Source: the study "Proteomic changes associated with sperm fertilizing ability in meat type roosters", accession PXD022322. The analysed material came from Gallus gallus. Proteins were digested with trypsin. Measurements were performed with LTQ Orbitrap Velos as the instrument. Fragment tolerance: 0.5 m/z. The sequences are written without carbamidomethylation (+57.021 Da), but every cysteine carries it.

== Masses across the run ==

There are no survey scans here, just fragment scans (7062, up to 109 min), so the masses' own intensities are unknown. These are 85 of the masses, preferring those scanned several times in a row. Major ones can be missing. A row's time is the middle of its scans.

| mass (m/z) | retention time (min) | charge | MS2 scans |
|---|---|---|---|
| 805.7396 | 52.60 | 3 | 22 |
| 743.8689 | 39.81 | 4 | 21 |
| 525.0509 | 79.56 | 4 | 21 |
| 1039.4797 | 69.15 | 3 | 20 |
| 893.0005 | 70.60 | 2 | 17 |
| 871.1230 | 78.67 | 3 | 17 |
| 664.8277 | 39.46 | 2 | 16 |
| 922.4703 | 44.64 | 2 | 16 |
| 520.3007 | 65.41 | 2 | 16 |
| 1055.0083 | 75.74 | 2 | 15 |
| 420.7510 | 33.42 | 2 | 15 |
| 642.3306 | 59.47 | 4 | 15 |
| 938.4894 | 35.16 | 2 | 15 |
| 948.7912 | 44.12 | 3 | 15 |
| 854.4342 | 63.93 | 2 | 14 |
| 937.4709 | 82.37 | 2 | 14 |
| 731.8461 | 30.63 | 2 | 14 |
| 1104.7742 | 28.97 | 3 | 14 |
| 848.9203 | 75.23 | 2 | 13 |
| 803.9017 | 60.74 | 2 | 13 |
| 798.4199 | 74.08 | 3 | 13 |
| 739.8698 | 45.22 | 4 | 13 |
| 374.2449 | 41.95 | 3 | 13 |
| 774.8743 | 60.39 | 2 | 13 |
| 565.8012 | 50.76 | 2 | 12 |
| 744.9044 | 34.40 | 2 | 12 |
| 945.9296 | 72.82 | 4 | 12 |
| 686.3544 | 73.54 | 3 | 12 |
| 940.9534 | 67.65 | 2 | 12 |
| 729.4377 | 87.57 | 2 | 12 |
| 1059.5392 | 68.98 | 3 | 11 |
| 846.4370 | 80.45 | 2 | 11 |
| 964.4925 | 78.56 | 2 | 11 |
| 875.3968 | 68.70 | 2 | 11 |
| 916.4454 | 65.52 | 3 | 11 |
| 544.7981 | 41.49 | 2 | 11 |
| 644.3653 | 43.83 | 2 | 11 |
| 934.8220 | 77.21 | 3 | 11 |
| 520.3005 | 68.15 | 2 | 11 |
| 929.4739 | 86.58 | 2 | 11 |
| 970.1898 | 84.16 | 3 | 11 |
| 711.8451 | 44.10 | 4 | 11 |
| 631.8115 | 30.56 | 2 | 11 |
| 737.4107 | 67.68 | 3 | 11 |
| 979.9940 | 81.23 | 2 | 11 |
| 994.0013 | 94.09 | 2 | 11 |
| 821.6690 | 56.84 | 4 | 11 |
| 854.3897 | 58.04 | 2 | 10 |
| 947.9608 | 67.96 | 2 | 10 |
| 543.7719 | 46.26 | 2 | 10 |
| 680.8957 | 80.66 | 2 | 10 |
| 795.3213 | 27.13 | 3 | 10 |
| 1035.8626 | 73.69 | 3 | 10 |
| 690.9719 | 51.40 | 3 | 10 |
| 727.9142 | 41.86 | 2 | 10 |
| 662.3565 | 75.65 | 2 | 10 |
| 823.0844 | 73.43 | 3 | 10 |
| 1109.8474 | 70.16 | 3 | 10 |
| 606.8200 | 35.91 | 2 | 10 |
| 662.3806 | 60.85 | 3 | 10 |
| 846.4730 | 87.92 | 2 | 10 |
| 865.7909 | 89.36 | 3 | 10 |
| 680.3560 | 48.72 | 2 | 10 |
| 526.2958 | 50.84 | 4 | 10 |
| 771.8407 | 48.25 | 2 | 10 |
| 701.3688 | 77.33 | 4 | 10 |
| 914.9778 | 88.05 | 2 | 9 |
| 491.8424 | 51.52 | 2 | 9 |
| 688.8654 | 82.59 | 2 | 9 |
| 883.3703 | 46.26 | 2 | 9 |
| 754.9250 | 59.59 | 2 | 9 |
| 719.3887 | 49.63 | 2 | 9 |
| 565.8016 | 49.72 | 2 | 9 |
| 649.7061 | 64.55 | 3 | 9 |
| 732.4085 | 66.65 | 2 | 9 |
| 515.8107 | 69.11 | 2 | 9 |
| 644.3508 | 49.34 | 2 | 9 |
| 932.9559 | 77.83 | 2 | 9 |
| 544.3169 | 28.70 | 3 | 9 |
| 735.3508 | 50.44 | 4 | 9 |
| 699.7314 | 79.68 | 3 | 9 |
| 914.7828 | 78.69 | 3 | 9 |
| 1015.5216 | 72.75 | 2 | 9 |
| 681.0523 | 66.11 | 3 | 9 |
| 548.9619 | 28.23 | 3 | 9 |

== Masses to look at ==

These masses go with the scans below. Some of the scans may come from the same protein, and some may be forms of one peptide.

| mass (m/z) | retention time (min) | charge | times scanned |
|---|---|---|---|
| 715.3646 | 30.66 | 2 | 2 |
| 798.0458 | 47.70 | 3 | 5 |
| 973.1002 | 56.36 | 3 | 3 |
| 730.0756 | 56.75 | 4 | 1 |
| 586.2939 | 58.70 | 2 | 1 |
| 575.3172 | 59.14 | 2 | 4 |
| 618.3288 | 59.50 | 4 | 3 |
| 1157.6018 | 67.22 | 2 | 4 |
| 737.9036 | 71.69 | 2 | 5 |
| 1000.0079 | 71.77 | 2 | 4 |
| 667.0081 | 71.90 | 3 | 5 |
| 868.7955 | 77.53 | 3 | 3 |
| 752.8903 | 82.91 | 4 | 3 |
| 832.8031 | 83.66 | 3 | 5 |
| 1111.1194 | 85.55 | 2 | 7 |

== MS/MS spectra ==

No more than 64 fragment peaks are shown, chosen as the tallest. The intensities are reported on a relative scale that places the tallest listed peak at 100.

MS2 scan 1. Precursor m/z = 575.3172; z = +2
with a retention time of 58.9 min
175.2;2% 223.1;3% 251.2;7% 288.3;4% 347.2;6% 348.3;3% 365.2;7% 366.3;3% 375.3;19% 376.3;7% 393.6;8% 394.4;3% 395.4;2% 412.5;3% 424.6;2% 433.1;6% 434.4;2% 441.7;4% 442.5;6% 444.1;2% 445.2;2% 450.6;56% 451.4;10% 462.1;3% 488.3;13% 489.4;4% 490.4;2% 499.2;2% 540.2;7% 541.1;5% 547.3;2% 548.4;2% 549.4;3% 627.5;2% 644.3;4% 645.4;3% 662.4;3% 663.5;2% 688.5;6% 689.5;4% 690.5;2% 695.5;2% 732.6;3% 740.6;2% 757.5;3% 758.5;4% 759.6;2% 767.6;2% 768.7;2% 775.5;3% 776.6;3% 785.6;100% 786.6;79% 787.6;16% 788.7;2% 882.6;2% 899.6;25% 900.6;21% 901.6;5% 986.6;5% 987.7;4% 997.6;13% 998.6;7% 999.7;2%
Fragment ions:
175.2 → y1 +R
288.3 → y2 +I
375.3 → y3 +S
488.3 → y4 +L
688.5 → y6 +LS
785.6 → y7 +P
393.6 → y7^2+
899.6 → y8 +N
450.6 → y8^2+
986.6 → y9 +S
251.2 → b2 +YS
365.2 → b3 +N
662.4 → b6 +PLS
775.5 → b7 +L
347.2 → b3-18
644.3 → b6-18
757.5 → b7-18
223.1 → a2
376.3 → y3 M+1
489.4 → y4 M+1
Matches:
1. YSNPLSLSIR - 0.99
Protein: 1-phosphatidylinositol 4,5-bisphosphate phosphodiesterase zeta-1 (PLCZ1, Q2VRL0)

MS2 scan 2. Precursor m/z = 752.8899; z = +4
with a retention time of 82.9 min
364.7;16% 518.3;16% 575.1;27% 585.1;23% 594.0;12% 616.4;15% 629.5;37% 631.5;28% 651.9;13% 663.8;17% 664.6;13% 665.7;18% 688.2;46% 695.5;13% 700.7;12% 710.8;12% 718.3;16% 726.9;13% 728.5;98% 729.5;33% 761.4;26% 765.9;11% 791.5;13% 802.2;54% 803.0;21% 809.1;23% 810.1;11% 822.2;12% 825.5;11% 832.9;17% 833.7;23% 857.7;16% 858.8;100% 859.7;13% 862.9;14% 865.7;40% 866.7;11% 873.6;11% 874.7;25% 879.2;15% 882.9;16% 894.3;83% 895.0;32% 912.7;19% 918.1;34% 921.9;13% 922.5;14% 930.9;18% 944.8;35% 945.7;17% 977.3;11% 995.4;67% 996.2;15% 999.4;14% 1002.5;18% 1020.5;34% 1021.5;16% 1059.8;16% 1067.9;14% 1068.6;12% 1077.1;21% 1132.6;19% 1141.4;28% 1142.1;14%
Fragment ions:
518.3 → y4
728.5 → y6 +PI
857.7 → y7 +E
688.2 → y11^2+
802.2 → y13^2+ +EV
858.8 → y14^2+ +L
894.3 → y15^2+ +A
944.8 → y16^2+ +T
1059.8 → y18^2+ +ET
918.1 → y24^3+
874.7 → b16^2+
1141.4 → b20^2+
616.4 → b5-18
865.7 → b16-18^2+
631.5 → y5 or y10^2+
995.4 → y17^2+ or b18^2+
1002.5 → b9-18 or y8-18
1020.5 → y8 or b9
729.5 → y6 M+1
Matches:
1. EQFKTEGAETTALEVILKYEPIDEVR - 0.99
Protein: 1-phosphatidylinositol 4,5-bisphosphate phosphodiesterase zeta-1 (PLCZ1, Q2VRL0)

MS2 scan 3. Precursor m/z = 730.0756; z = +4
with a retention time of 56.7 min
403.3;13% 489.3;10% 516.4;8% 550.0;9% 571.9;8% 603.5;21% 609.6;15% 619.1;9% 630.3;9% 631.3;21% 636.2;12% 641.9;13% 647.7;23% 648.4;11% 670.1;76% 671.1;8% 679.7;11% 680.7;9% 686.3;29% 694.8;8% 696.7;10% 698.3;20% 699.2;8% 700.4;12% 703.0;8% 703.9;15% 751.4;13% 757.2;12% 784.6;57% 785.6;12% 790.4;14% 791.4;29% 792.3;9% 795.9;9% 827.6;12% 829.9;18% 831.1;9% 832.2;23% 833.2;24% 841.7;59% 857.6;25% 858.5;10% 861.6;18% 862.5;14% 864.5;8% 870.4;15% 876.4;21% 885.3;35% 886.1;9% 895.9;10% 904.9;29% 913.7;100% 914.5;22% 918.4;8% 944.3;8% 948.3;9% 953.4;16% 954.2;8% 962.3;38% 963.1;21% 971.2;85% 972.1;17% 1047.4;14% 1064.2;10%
Fragment ions:
686.3 → y6
670.1 → y12^2+
784.6 → y14^2+ +ND
841.7 → y15^2+ +N
885.3 → y16^2+ +S
913.7 → y17^2+ +G
971.2 → y18^2+ +D
1064.2 → y19^2+ +W
516.4 → b4
631.3 → b5 +D
791.4 → b6 +C
790.4 → b13^2+ or b20^3+
792.3 → b6 M+1
Matches:
1. CLEIDCWDGSNNDPVVYHGHTLTSK - 0.99
Protein: 1-phosphatidylinositol 4,5-bisphosphate phosphodiesterase zeta-1 (PLCZ1, Q2VRL0)

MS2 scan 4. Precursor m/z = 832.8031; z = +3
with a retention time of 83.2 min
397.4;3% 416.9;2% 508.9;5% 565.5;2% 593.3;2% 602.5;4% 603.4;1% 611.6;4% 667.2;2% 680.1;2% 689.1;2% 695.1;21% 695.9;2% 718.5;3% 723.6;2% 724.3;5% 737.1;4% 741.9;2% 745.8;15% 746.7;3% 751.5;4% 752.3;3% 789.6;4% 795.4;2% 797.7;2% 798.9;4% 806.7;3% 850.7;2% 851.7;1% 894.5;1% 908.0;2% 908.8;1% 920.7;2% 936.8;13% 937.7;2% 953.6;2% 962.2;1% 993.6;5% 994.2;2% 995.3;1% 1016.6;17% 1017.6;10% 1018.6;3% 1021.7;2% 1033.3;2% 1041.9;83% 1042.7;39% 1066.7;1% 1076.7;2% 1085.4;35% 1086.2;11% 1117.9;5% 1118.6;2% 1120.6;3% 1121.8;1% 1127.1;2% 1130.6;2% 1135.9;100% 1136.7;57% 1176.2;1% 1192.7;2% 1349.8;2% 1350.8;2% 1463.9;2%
Fragment ions:
1016.6 → y9
508.9 → y9^2+
565.5 → y10^2+ +L
680.1 → y12^2+ +TQ
850.7 → y15^2+ +IEV
936.8 → y17^2+ +GD
1041.9 → y19^2+ +PI
695.1 → y19^3+
1085.4 → y20^2+ +S
1135.9 → y21^2+ +T
718.5 → y6-17
1021.7 → b10-18
1120.6 → b11-18
611.6 → b12-18^2+
1017.6 → y9 M+1
1121.8 → b11-18 M+1
Matches:
1. LLTSPIGDIEVTQLPSPEALKFK - 0.90
Protein: 1-phosphatidylinositol 4,5-bisphosphate phosphodiesterase zeta-1 (PLCZ1, Q2VRL0)

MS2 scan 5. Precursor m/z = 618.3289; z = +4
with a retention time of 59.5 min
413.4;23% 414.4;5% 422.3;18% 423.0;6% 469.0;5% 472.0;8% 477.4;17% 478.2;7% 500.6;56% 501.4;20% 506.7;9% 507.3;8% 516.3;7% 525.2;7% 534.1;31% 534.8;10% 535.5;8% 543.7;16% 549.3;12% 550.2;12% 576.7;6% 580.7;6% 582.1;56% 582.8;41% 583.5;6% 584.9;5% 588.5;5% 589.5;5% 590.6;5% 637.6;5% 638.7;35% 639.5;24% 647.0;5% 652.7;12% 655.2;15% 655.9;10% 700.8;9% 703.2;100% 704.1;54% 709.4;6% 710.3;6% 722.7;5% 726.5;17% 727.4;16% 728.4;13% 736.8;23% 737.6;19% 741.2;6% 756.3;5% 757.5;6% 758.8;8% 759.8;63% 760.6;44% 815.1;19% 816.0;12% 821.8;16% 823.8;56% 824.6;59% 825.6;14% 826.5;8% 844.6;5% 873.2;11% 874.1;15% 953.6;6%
Fragment ions:
422.3 → y7^2+
472.0 → y8^2+ +V
582.1 → y10^2+ +YG
638.7 → y11^2+ +I
703.2 → y12^2+ +E
759.8 → y13^2+ +L
823.8 → y14^2+ +Q
873.2 → y15^2+ +V
516.3 → b5
726.5 → b7 +PL
413.4 → b8^2+ +V
953.6 → b9 +Q
477.4 → b9^2+
534.1 → b10^2+ +L
655.2 → b12^2+ +EI
736.8 → b13^2+ +Y
709.4 → b7-17
Matches:
1. SNKADPLVQLEIYGVPEDQAKR - 0.99
Protein: 1-phosphatidylinositol 4,5-bisphosphate phosphodiesterase zeta-1 (PLCZ1, Q2VRL0)

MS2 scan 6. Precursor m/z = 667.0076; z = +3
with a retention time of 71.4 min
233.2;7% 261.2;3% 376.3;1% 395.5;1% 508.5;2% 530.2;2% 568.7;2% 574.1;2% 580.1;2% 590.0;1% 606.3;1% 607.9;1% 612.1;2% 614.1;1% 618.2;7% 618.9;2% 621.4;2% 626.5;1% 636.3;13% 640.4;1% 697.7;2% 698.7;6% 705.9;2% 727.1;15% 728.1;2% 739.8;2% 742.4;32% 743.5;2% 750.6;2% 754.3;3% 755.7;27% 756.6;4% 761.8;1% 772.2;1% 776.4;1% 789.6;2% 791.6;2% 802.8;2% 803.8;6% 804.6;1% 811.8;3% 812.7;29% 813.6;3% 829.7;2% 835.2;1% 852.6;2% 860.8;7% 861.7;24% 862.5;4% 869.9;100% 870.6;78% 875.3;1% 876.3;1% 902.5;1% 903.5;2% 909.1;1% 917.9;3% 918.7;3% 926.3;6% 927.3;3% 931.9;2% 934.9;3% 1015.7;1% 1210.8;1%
Fragment ions:
698.7 → y11^2+
727.1 → y12^2+ +G
755.7 → y13^2+ +G
812.7 → y14^2+ +N
869.9 → y15^2+ +D
261.2 → b2 +FL
861.7 → y15-17^2+
530.2 → b5-17
233.2 → a2
Matches:
1. FLDNGGCGYILKPEFLR - 0.99
Protein: 1-phosphatidylinositol 4,5-bisphosphate phosphodiesterase zeta-1 (PLCZ1, Q2VRL0)

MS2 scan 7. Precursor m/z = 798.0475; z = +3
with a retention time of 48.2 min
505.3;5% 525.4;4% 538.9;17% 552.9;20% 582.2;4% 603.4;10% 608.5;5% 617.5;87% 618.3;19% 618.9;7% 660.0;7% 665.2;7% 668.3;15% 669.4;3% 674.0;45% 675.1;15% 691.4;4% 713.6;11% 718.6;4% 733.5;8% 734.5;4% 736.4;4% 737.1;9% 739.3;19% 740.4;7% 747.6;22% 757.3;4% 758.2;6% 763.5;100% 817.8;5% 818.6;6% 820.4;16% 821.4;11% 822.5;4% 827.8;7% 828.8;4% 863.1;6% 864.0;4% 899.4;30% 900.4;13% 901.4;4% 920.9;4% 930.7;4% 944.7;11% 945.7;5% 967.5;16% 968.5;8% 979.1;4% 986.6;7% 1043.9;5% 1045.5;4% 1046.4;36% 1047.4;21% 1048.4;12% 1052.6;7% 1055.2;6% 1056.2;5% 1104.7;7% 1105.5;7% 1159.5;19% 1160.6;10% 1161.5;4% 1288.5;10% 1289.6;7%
Fragment ions:
505.3 → y4
668.3 → y5 +Y
739.3 → y6 +A
899.4 → y7 +C
1046.4 → y8 +F
1159.5 → y9 +I
1288.5 → y10 +E
713.6 → y11^2+ +H
986.6 → y15^2+
691.4 → b6
820.4 → b7 +E
967.5 → b8 +F
552.9 → b9^2+ +H
617.5 → b10^2+ +E
674.0 → b11^2+ +I
747.6 → b12^2+ +F
863.1 → b14^2+ +CA
944.7 → b15^2+ +Y
1052.6 → b17^2+ +SE
669.4 → y5 M+1
740.4 → y6 M+1
900.4 → y7 M+1
968.5 → b8 M+1
1047.4 → y8 M+1
1160.6 → y9 M+1
1289.6 → y10 M+1
Matches:
1. AIVHRNEFHEIFCAYSENR - 0.99
Protein: 1-phosphatidylinositol 4,5-bisphosphate phosphodiesterase zeta-1 (PLCZ1, Q2VRL0)

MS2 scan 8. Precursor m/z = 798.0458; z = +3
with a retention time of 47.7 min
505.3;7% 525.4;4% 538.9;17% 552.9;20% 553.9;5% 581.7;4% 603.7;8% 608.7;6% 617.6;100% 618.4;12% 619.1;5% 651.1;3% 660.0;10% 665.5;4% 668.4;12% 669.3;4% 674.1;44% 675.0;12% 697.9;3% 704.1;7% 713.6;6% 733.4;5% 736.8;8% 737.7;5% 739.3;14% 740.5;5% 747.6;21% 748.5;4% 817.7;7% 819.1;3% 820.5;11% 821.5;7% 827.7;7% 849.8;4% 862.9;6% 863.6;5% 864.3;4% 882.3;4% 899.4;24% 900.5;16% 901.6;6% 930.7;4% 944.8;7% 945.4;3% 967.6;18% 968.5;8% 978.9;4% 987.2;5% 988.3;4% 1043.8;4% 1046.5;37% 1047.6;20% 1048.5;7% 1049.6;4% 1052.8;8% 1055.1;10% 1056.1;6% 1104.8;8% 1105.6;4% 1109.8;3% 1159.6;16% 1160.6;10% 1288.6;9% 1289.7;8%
Same precursor as scan 7. The peaks in common include that scan's b14^2+, y4, y5, y6, y7, y8, y9 and y10.
Fragment ions:
505.3 → y4
668.4 → y5 +Y
739.3 → y6 +A
899.4 → y7 +C
1046.5 → y8 +F
1159.6 → y9 +I
1288.6 → y10 +E
1055.1 → y16^2+
1104.8 → y17^2+ +V
736.8 → y17^3+
820.5 → b7
967.6 → b8 +F
552.9 → b9^2+ +H
617.6 → b10^2+ +E
674.1 → b11^2+ +I
747.6 → b12^2+ +F
862.9 → b14^2+ +CA
669.3 → y5 M+1
821.5 → b7 M+1
900.5 → y7 M+1
968.5 → b8 M+1
1047.6 → y8 M+1
1160.6 → y9 M+1
1289.7 → y10 M+1
Matches:
1. AIVHRNEFHEIFCAYSENR - 0.99
Protein: 1-phosphatidylinositol 4,5-bisphosphate phosphodiesterase zeta-1 (PLCZ1, Q2VRL0)

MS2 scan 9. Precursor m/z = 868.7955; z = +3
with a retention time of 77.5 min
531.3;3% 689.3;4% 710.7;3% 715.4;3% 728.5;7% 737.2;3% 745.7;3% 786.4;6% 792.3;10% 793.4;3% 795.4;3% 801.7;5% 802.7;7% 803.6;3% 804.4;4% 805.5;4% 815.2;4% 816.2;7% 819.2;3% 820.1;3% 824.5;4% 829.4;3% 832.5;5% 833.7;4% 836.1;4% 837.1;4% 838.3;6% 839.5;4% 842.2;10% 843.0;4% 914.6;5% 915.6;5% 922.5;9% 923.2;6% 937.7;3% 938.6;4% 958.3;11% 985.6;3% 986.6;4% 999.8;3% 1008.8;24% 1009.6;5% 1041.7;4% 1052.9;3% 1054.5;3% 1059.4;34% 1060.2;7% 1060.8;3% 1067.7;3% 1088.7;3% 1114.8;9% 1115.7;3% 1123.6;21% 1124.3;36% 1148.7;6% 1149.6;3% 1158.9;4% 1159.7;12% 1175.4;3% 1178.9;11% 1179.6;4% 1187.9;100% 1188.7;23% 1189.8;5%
Fragment ions:
531.3 → y4
985.6 → y8
1148.7 → y9 +Y
922.5 → y15^2+
958.3 → y16^2+ +A
1008.8 → y17^2+ +T
1059.4 → y18^2+ +T
1123.6 → y19^2+ +E
1187.9 → y21^2+ +GA
1114.8 → y19-18^2+
1178.9 → y21-18^2+
792.3 → y21^3+ or y13-18^2+
1149.6 → y9 M+1
Matches:
1. TEGAETTALEVILKYEPIDEVRK - 0.99
Protein: 1-phosphatidylinositol 4,5-bisphosphate phosphodiesterase zeta-1 (PLCZ1, Q2VRL0)

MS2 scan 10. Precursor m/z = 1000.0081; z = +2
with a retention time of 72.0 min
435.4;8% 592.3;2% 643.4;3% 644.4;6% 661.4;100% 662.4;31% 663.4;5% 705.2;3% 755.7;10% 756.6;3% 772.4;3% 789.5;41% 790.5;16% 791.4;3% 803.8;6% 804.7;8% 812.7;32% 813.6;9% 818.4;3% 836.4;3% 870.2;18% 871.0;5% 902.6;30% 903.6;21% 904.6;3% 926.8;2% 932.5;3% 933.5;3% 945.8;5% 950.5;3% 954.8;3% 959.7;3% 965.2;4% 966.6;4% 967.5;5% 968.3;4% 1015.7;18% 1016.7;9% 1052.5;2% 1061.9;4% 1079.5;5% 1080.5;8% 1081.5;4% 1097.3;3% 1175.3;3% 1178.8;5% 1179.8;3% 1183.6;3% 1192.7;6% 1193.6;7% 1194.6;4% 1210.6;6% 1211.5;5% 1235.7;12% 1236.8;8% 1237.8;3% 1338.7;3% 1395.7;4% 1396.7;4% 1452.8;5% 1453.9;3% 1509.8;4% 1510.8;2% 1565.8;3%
Same neutral mass as scan 6, in a different charge state. The peaks in common include scan 6's y13^2+, y14^2+ and y15^2+.
Fragment ions:
435.4 → y3 +FLR
661.4 → y5 +PE
789.5 → y6 +K
902.6 → y7 +L
1015.7 → y8 +I
1178.8 → y9 +Y
1235.7 → y10 +G
1452.8 → y12 +GC
1509.8 → y13 +G
755.7 → y13^2+
812.7 → y14^2+ +N
870.2 → y15^2+ +D
1210.6 → b11
1338.7 → b12 +K
643.4 → y5-18
644.4 → y5-17
772.4 → y6-17
967.5 → b9-17
1079.5 → b10-18
1080.5 → b10-17
1192.7 → b11-18
1193.6 → b11-17
662.4 → y5 M+1
790.5 → y6 M+1
903.6 → y7 M+1
1016.7 → y8 M+1
1081.5 → b10-17 M+1
1179.8 → y9 M+1
1194.6 → b11-17 M+1
1211.5 → b11 M+1
1236.8 → y10 M+1
1453.9 → y12 M+1
1510.8 → y13 M+1
Matches:
1. FLDNGGCGYILKPEFLR - 0.99
Protein: 1-phosphatidylinositol 4,5-bisphosphate phosphodiesterase zeta-1 (PLCZ1, Q2VRL0)

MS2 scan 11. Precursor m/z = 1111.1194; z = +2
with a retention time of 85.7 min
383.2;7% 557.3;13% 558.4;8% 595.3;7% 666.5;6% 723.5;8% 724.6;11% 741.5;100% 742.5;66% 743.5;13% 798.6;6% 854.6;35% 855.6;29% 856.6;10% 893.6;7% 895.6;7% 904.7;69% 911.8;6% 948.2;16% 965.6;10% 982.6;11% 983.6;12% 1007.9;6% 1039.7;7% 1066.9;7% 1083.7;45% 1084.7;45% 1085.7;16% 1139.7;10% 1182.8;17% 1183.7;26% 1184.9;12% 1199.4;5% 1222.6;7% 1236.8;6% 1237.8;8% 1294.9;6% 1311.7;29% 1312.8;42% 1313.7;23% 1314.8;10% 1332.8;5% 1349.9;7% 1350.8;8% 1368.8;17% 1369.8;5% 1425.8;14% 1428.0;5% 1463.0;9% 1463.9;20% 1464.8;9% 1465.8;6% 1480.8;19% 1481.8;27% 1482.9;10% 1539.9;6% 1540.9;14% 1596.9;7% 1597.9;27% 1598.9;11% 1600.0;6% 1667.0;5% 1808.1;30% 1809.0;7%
Fragment ions:
557.3 → y5
741.5 → y7 +PS
854.6 → y8 +L
982.6 → y9 +Q
1083.7 → y10 +T
1182.8 → y11 +V
1311.7 → y12 +E
1539.9 → y14 +DI
1596.9 → y15 +G
1039.7 → b10
1480.8 → b14
723.5 → y7-18
965.6 → y9-17
893.6 → b9-17
1349.9 → b13-18
1350.8 → b13-17
1463.0 → b14-18
1463.9 → b14-17
1464.8 → b14-17 M+1
Matches:
1. LLTSPIGDIEVTQLPSPEALK - 0.99
Protein: 1-phosphatidylinositol 4,5-bisphosphate phosphodiesterase zeta-1 (PLCZ1, Q2VRL0)

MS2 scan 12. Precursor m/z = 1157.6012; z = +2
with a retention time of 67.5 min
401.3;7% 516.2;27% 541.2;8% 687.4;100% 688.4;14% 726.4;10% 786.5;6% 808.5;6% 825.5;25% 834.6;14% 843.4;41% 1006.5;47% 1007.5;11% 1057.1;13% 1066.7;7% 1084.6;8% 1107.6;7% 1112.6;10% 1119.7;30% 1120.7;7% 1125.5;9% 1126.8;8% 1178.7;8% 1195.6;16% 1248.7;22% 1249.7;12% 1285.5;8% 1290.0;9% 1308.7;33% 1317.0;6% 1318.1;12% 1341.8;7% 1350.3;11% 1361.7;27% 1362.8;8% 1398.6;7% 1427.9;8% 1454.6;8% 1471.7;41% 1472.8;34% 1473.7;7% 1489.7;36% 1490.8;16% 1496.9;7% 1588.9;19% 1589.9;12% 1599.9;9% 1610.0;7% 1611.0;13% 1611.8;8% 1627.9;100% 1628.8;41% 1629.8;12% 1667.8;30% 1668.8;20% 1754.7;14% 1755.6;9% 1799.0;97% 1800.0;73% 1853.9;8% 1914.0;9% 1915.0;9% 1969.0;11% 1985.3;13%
Fragment ions:
687.4 → y6
786.5 → y7 +V
843.4 → y8 +G
1006.5 → y9 +Y
1119.7 → y10 +I
1248.7 → y11 +E
1361.7 → y12 +L
1489.7 → y13 +Q
1588.9 → y14 +V
1799.0 → y16 +PL
1914.0 → y17 +D
1057.1 → y19^2+ +KA
401.3 → b4
516.2 → b5 +D
726.4 → b7 +PL
825.5 → b8 +V
1066.7 → b10 +QL
1195.6 → b11 +E
1308.7 → b12 +I
1471.7 → b13 +Y
1627.9 → b15 +GV
1853.9 → b17 +PE
1969.0 → b18 +D
1084.6 → b20^2+ +QA
808.5 → b8-17
1178.7 → b11-17
1454.6 → b13-17
1610.0 → b15-18
1599.9 → a15
688.4 → y6 M+1
1007.5 → y9 M+1
1120.7 → y10 M+1
1249.7 → y11 M+1
1362.8 → y12 M+1
1472.8 → b13 M+1
1490.8 → y13 M+1
1589.9 → y14 M+1
1628.8 → b15 M+1
1800.0 → y16 M+1
1915.0 → y17 M+1
Matches:
1. SNKADPLVQLEIYGVPEDQAK - 0.99
Protein: 1-phosphatidylinositol 4,5-bisphosphate phosphodiesterase zeta-1 (PLCZ1, Q2VRL0)

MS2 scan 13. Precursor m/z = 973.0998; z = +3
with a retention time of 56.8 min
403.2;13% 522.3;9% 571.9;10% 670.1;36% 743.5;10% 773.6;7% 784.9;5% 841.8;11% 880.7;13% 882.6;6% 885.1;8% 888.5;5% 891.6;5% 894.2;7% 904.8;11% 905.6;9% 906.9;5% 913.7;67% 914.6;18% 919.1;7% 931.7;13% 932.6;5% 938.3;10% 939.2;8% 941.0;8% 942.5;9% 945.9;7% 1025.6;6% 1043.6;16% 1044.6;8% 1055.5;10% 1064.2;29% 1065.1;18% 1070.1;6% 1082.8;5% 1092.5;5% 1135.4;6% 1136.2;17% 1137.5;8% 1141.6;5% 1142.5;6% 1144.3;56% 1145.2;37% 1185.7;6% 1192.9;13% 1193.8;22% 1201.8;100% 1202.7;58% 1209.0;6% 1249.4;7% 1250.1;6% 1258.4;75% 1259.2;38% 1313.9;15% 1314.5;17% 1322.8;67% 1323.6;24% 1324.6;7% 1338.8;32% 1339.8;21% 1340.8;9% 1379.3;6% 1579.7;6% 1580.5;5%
The same neutral mass as scan 3, at another charge and at about the same time. Recurring here: scan 3's y12^2+, y15^2+, y16^2+, y17^2+ and y19^2+.
Fragment ions:
743.5 → y7
880.7 → y8 +H
1043.6 → y9 +Y
522.3 → y9^2+
1142.5 → y10 +V
571.9 → y10^2+
1338.8 → y12 +PV
670.1 → y12^2+
841.8 → y15^2+ +NND
885.1 → y16^2+ +S
913.7 → y17^2+ +G
1064.2 → y19^2+ +WD
1144.3 → y20^2+ +C
1201.8 → y21^2+ +D
1258.4 → y22^2+ +I
1322.8 → y23^2+ +E
1379.3 → y24^2+ +L
403.2 → b3 +CLE
1092.5 → b8
1579.7 → b13
888.5 → b15^2+ +PV
938.3 → b16^2+ +V
1025.6 → y9-18
1192.9 → y21-18^2+
1249.4 → y22-18^2+
1313.9 → y23-18^2+
1044.6 → y9 M+1
1339.8 → y12 M+1
1580.5 → b13 M+1
Matches:
1. CLEIDCWDGSNNDPVVYHGHTLTSK - 0.99
Protein: 1-phosphatidylinositol 4,5-bisphosphate phosphodiesterase zeta-1 (PLCZ1, Q2VRL0)

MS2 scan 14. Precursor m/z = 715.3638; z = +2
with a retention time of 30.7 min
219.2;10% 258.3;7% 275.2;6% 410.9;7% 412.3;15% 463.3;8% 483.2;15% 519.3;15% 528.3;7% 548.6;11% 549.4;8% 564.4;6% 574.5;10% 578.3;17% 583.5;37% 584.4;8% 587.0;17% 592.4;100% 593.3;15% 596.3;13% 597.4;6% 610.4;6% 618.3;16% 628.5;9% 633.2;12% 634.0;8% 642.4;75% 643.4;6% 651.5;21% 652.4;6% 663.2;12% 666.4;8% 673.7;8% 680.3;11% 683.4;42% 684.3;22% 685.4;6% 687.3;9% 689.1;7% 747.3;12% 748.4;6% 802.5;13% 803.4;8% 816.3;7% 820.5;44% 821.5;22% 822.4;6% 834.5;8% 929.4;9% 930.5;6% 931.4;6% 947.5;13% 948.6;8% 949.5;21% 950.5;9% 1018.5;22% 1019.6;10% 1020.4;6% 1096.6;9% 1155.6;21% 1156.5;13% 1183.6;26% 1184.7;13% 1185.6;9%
Fragment ions:
275.2 → y2 +QK
412.3 → y3 +H
483.2 → y4 +A
596.3 → y5 +L
683.4 → y6 +S
820.5 → y7 +H
410.9 → y7^2+
949.5 → y8 +E
1096.6 → y9 +F
1183.6 → y10 +S
592.4 → y10^2+
610.4 → b5
747.3 → b6 +H
834.5 → b7 +S
947.5 → b8 +L
1018.5 → b9 +A
1155.6 → b10 +H
258.3 → y2-17
583.5 → y10-18^2+
463.3 → b4-18
816.3 → b7-18
929.4 → b8-18
219.2 → a2
578.3 → y5-18 or b10^2+
597.4 → y5 M+1
684.3 → y6 M+1
748.4 → b6 M+1
821.5 → y7 M+1
948.6 → b8 M+1
950.5 → y8 M+1
1019.6 → b9 M+1
1156.5 → b10 M+1
1184.7 → y10 M+1
Matches:
1. FVSFEHSLAHQK - 0.99
Protein: 1-phosphatidylinositol 4,5-bisphosphate phosphodiesterase zeta-1 (PLCZ1, Q2VRL0)

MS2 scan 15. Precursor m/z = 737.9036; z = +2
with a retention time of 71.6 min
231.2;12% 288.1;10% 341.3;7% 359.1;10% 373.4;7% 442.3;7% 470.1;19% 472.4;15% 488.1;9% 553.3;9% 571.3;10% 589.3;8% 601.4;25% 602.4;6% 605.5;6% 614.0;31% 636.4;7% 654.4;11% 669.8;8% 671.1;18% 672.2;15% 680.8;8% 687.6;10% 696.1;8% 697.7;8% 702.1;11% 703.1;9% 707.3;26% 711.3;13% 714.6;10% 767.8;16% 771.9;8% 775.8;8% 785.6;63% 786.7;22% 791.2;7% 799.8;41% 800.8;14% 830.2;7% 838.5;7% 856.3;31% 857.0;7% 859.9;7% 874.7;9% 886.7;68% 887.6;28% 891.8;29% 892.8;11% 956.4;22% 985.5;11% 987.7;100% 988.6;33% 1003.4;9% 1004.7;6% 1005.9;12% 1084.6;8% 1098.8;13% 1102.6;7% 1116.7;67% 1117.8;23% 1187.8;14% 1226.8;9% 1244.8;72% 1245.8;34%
Fragment ions:
373.4 → y3 +ILK
472.4 → y4 +V
601.4 → y5 +E
714.6 → y6 +L
785.6 → y7 +A
886.7 → y8 +T
987.7 → y9 +T
1116.7 → y10 +E
1187.8 → y11 +A
1244.8 → y12 +G
687.6 → y13^2+ +E
231.2 → b2 +TE
288.1 → b3 +G
359.1 → b4 +A
488.1 → b5 +E
589.3 → b6 +T
1003.4 → b10
1102.6 → b11 +V
1098.8 → y10-18
1226.8 → y12-18
614.0 → y12-18^2+
341.3 → b4-18
571.3 → b6-18
985.5 → b10-18
1084.6 → b11-18
602.4 → y5 M+1
786.7 → y7 M+1
887.6 → y8 M+1
988.6 → y9 M+1
1117.8 → y10 M+1
1245.8 → y12 M+1
Matches:
1. TEGAETTALEVILK - 0.99
Protein: 1-phosphatidylinositol 4,5-bisphosphate phosphodiesterase zeta-1 (PLCZ1, Q2VRL0)

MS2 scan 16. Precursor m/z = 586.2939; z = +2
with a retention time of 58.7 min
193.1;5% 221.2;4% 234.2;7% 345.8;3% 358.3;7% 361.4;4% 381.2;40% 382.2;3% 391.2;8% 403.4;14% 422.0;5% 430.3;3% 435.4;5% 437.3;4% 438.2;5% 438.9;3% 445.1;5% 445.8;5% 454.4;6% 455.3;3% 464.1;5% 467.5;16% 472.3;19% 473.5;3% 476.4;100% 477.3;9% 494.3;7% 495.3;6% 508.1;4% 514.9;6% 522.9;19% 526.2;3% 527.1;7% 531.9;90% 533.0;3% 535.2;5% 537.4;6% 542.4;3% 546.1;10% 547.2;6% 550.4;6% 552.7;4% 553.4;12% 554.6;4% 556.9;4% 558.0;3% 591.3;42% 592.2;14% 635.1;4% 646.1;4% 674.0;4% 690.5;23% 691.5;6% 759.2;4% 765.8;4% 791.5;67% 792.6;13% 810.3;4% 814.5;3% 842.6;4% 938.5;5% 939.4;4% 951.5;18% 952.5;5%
Fragment ions:
234.2 → y2 +SK
494.3 → y4 +LF
591.3 → y5 +P
690.5 → y6 +V
791.5 → y7 +T
951.5 → y8 +C
476.4 → y8^2+
221.2 → b2 +GY
938.5 → b8
467.5 → y8-18^2+
464.1 → b4-18
193.1 → a2
381.2 → b3 or y3
592.2 → y5 M+1
691.5 → y6 M+1
792.6 → y7 M+1
952.5 → y8 M+1
Matches:
1. GYCTVPLFSK - 0.99
Protein: 1-phosphatidylinositol 4,5-bisphosphate phosphodiesterase zeta-1 (PLCZ1, Q2VRL0)

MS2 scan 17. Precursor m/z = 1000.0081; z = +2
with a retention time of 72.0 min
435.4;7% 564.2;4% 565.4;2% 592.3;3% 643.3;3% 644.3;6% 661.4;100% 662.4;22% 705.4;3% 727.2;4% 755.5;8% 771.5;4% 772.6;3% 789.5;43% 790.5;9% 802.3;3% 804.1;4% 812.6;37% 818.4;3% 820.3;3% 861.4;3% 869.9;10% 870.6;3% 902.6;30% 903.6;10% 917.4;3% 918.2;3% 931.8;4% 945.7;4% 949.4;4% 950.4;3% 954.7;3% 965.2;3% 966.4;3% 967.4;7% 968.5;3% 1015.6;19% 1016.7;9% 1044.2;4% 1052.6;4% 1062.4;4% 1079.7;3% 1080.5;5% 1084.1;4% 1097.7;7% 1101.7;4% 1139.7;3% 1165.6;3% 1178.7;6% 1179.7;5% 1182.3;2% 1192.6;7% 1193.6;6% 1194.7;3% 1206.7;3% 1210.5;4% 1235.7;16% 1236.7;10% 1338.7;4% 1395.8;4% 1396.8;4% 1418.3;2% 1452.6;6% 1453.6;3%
The same precursor as scan 10 and at about the same time. Shared peaks include that scan's y6, y7, y8, y9, y10, y13^2+, y14^2+ and y15^2+.
Fragment ions:
435.4 → y3 +FLR
564.2 → y4 +E
661.4 → y5 +P
789.5 → y6 +K
902.6 → y7 +L
1015.6 → y8 +I
1178.7 → y9 +Y
1235.7 → y10 +G
1395.8 → y11 +C
755.5 → y13^2+ +GG
812.6 → y14^2+ +N
869.9 → y15^2+ +D
1210.5 → b11
1338.7 → b12 +K
643.3 → y5-18
644.3 → y5-17
771.5 → y6-18
966.4 → b9-18
967.4 → b9-17
1080.5 → b10-17
1192.6 → b11-18
662.4 → y5 M+1
790.5 → y6 M+1
903.6 → y7 M+1
968.5 → b9-17 M+1
1016.7 → y8 M+1
1179.7 → y9 M+1
1236.7 → y10 M+1
1396.8 → y11 M+1
Matches:
1. FLDNGGCGYILKPEFLR - 0.99
Protein: 1-phosphatidylinositol 4,5-bisphosphate phosphodiesterase zeta-1 (PLCZ1, Q2VRL0)

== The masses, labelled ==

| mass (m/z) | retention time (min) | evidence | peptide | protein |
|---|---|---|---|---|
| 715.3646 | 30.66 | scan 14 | FVSFEHSLAHQK | PLCZ1 |
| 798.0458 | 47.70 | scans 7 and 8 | AIVHRNEFHEIFCAYSENR | PLCZ1 |
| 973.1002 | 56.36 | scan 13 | CLEIDCWDGSNNDPVVYHGHTLTSK | PLCZ1 |
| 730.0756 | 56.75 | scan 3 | CLEIDCWDGSNNDPVVYHGHTLTSK | PLCZ1 |
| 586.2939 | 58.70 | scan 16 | GYCTVPLFSK | PLCZ1 |
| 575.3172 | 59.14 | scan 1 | YSNPLSLSIR | PLCZ1 |
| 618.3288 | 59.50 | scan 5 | SNKADPLVQLEIYGVPEDQAKR | PLCZ1 |
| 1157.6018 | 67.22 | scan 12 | SNKADPLVQLEIYGVPEDQAK | PLCZ1 |
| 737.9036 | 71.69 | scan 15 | TEGAETTALEVILK | PLCZ1 |
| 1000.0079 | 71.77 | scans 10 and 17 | FLDNGGCGYILKPEFLR | PLCZ1 |
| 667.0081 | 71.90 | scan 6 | FLDNGGCGYILKPEFLR | PLCZ1 |
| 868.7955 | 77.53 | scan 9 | TEGAETTALEVILKYEPIDEVRK | PLCZ1 |
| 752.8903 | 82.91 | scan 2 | EQFKTEGAETTALEVILKYEPIDEVR | PLCZ1 |
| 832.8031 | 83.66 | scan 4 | LLTSPIGDIEVTQLPSPEALKFK | PLCZ1 |
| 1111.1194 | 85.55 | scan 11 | LLTSPIGDIEVTQLPSPEALK | PLCZ1 |

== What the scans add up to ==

- Scans 1, 2, 3, 4, 5, 6, 7, 8, 9, 10, 11, 12, 13, 14, 15, 16 and 17: 13 peptides of 1-phosphatidylinositol 4,5-bisphosphate phosphodiesterase zeta-1 (PLCZ1, Q2VRL0). These scans cover residues 68-86, 101-127, 200-224, 274-296, 389-400, 477-493, 507-516, 531-552 and 611-620 of its 637 residues.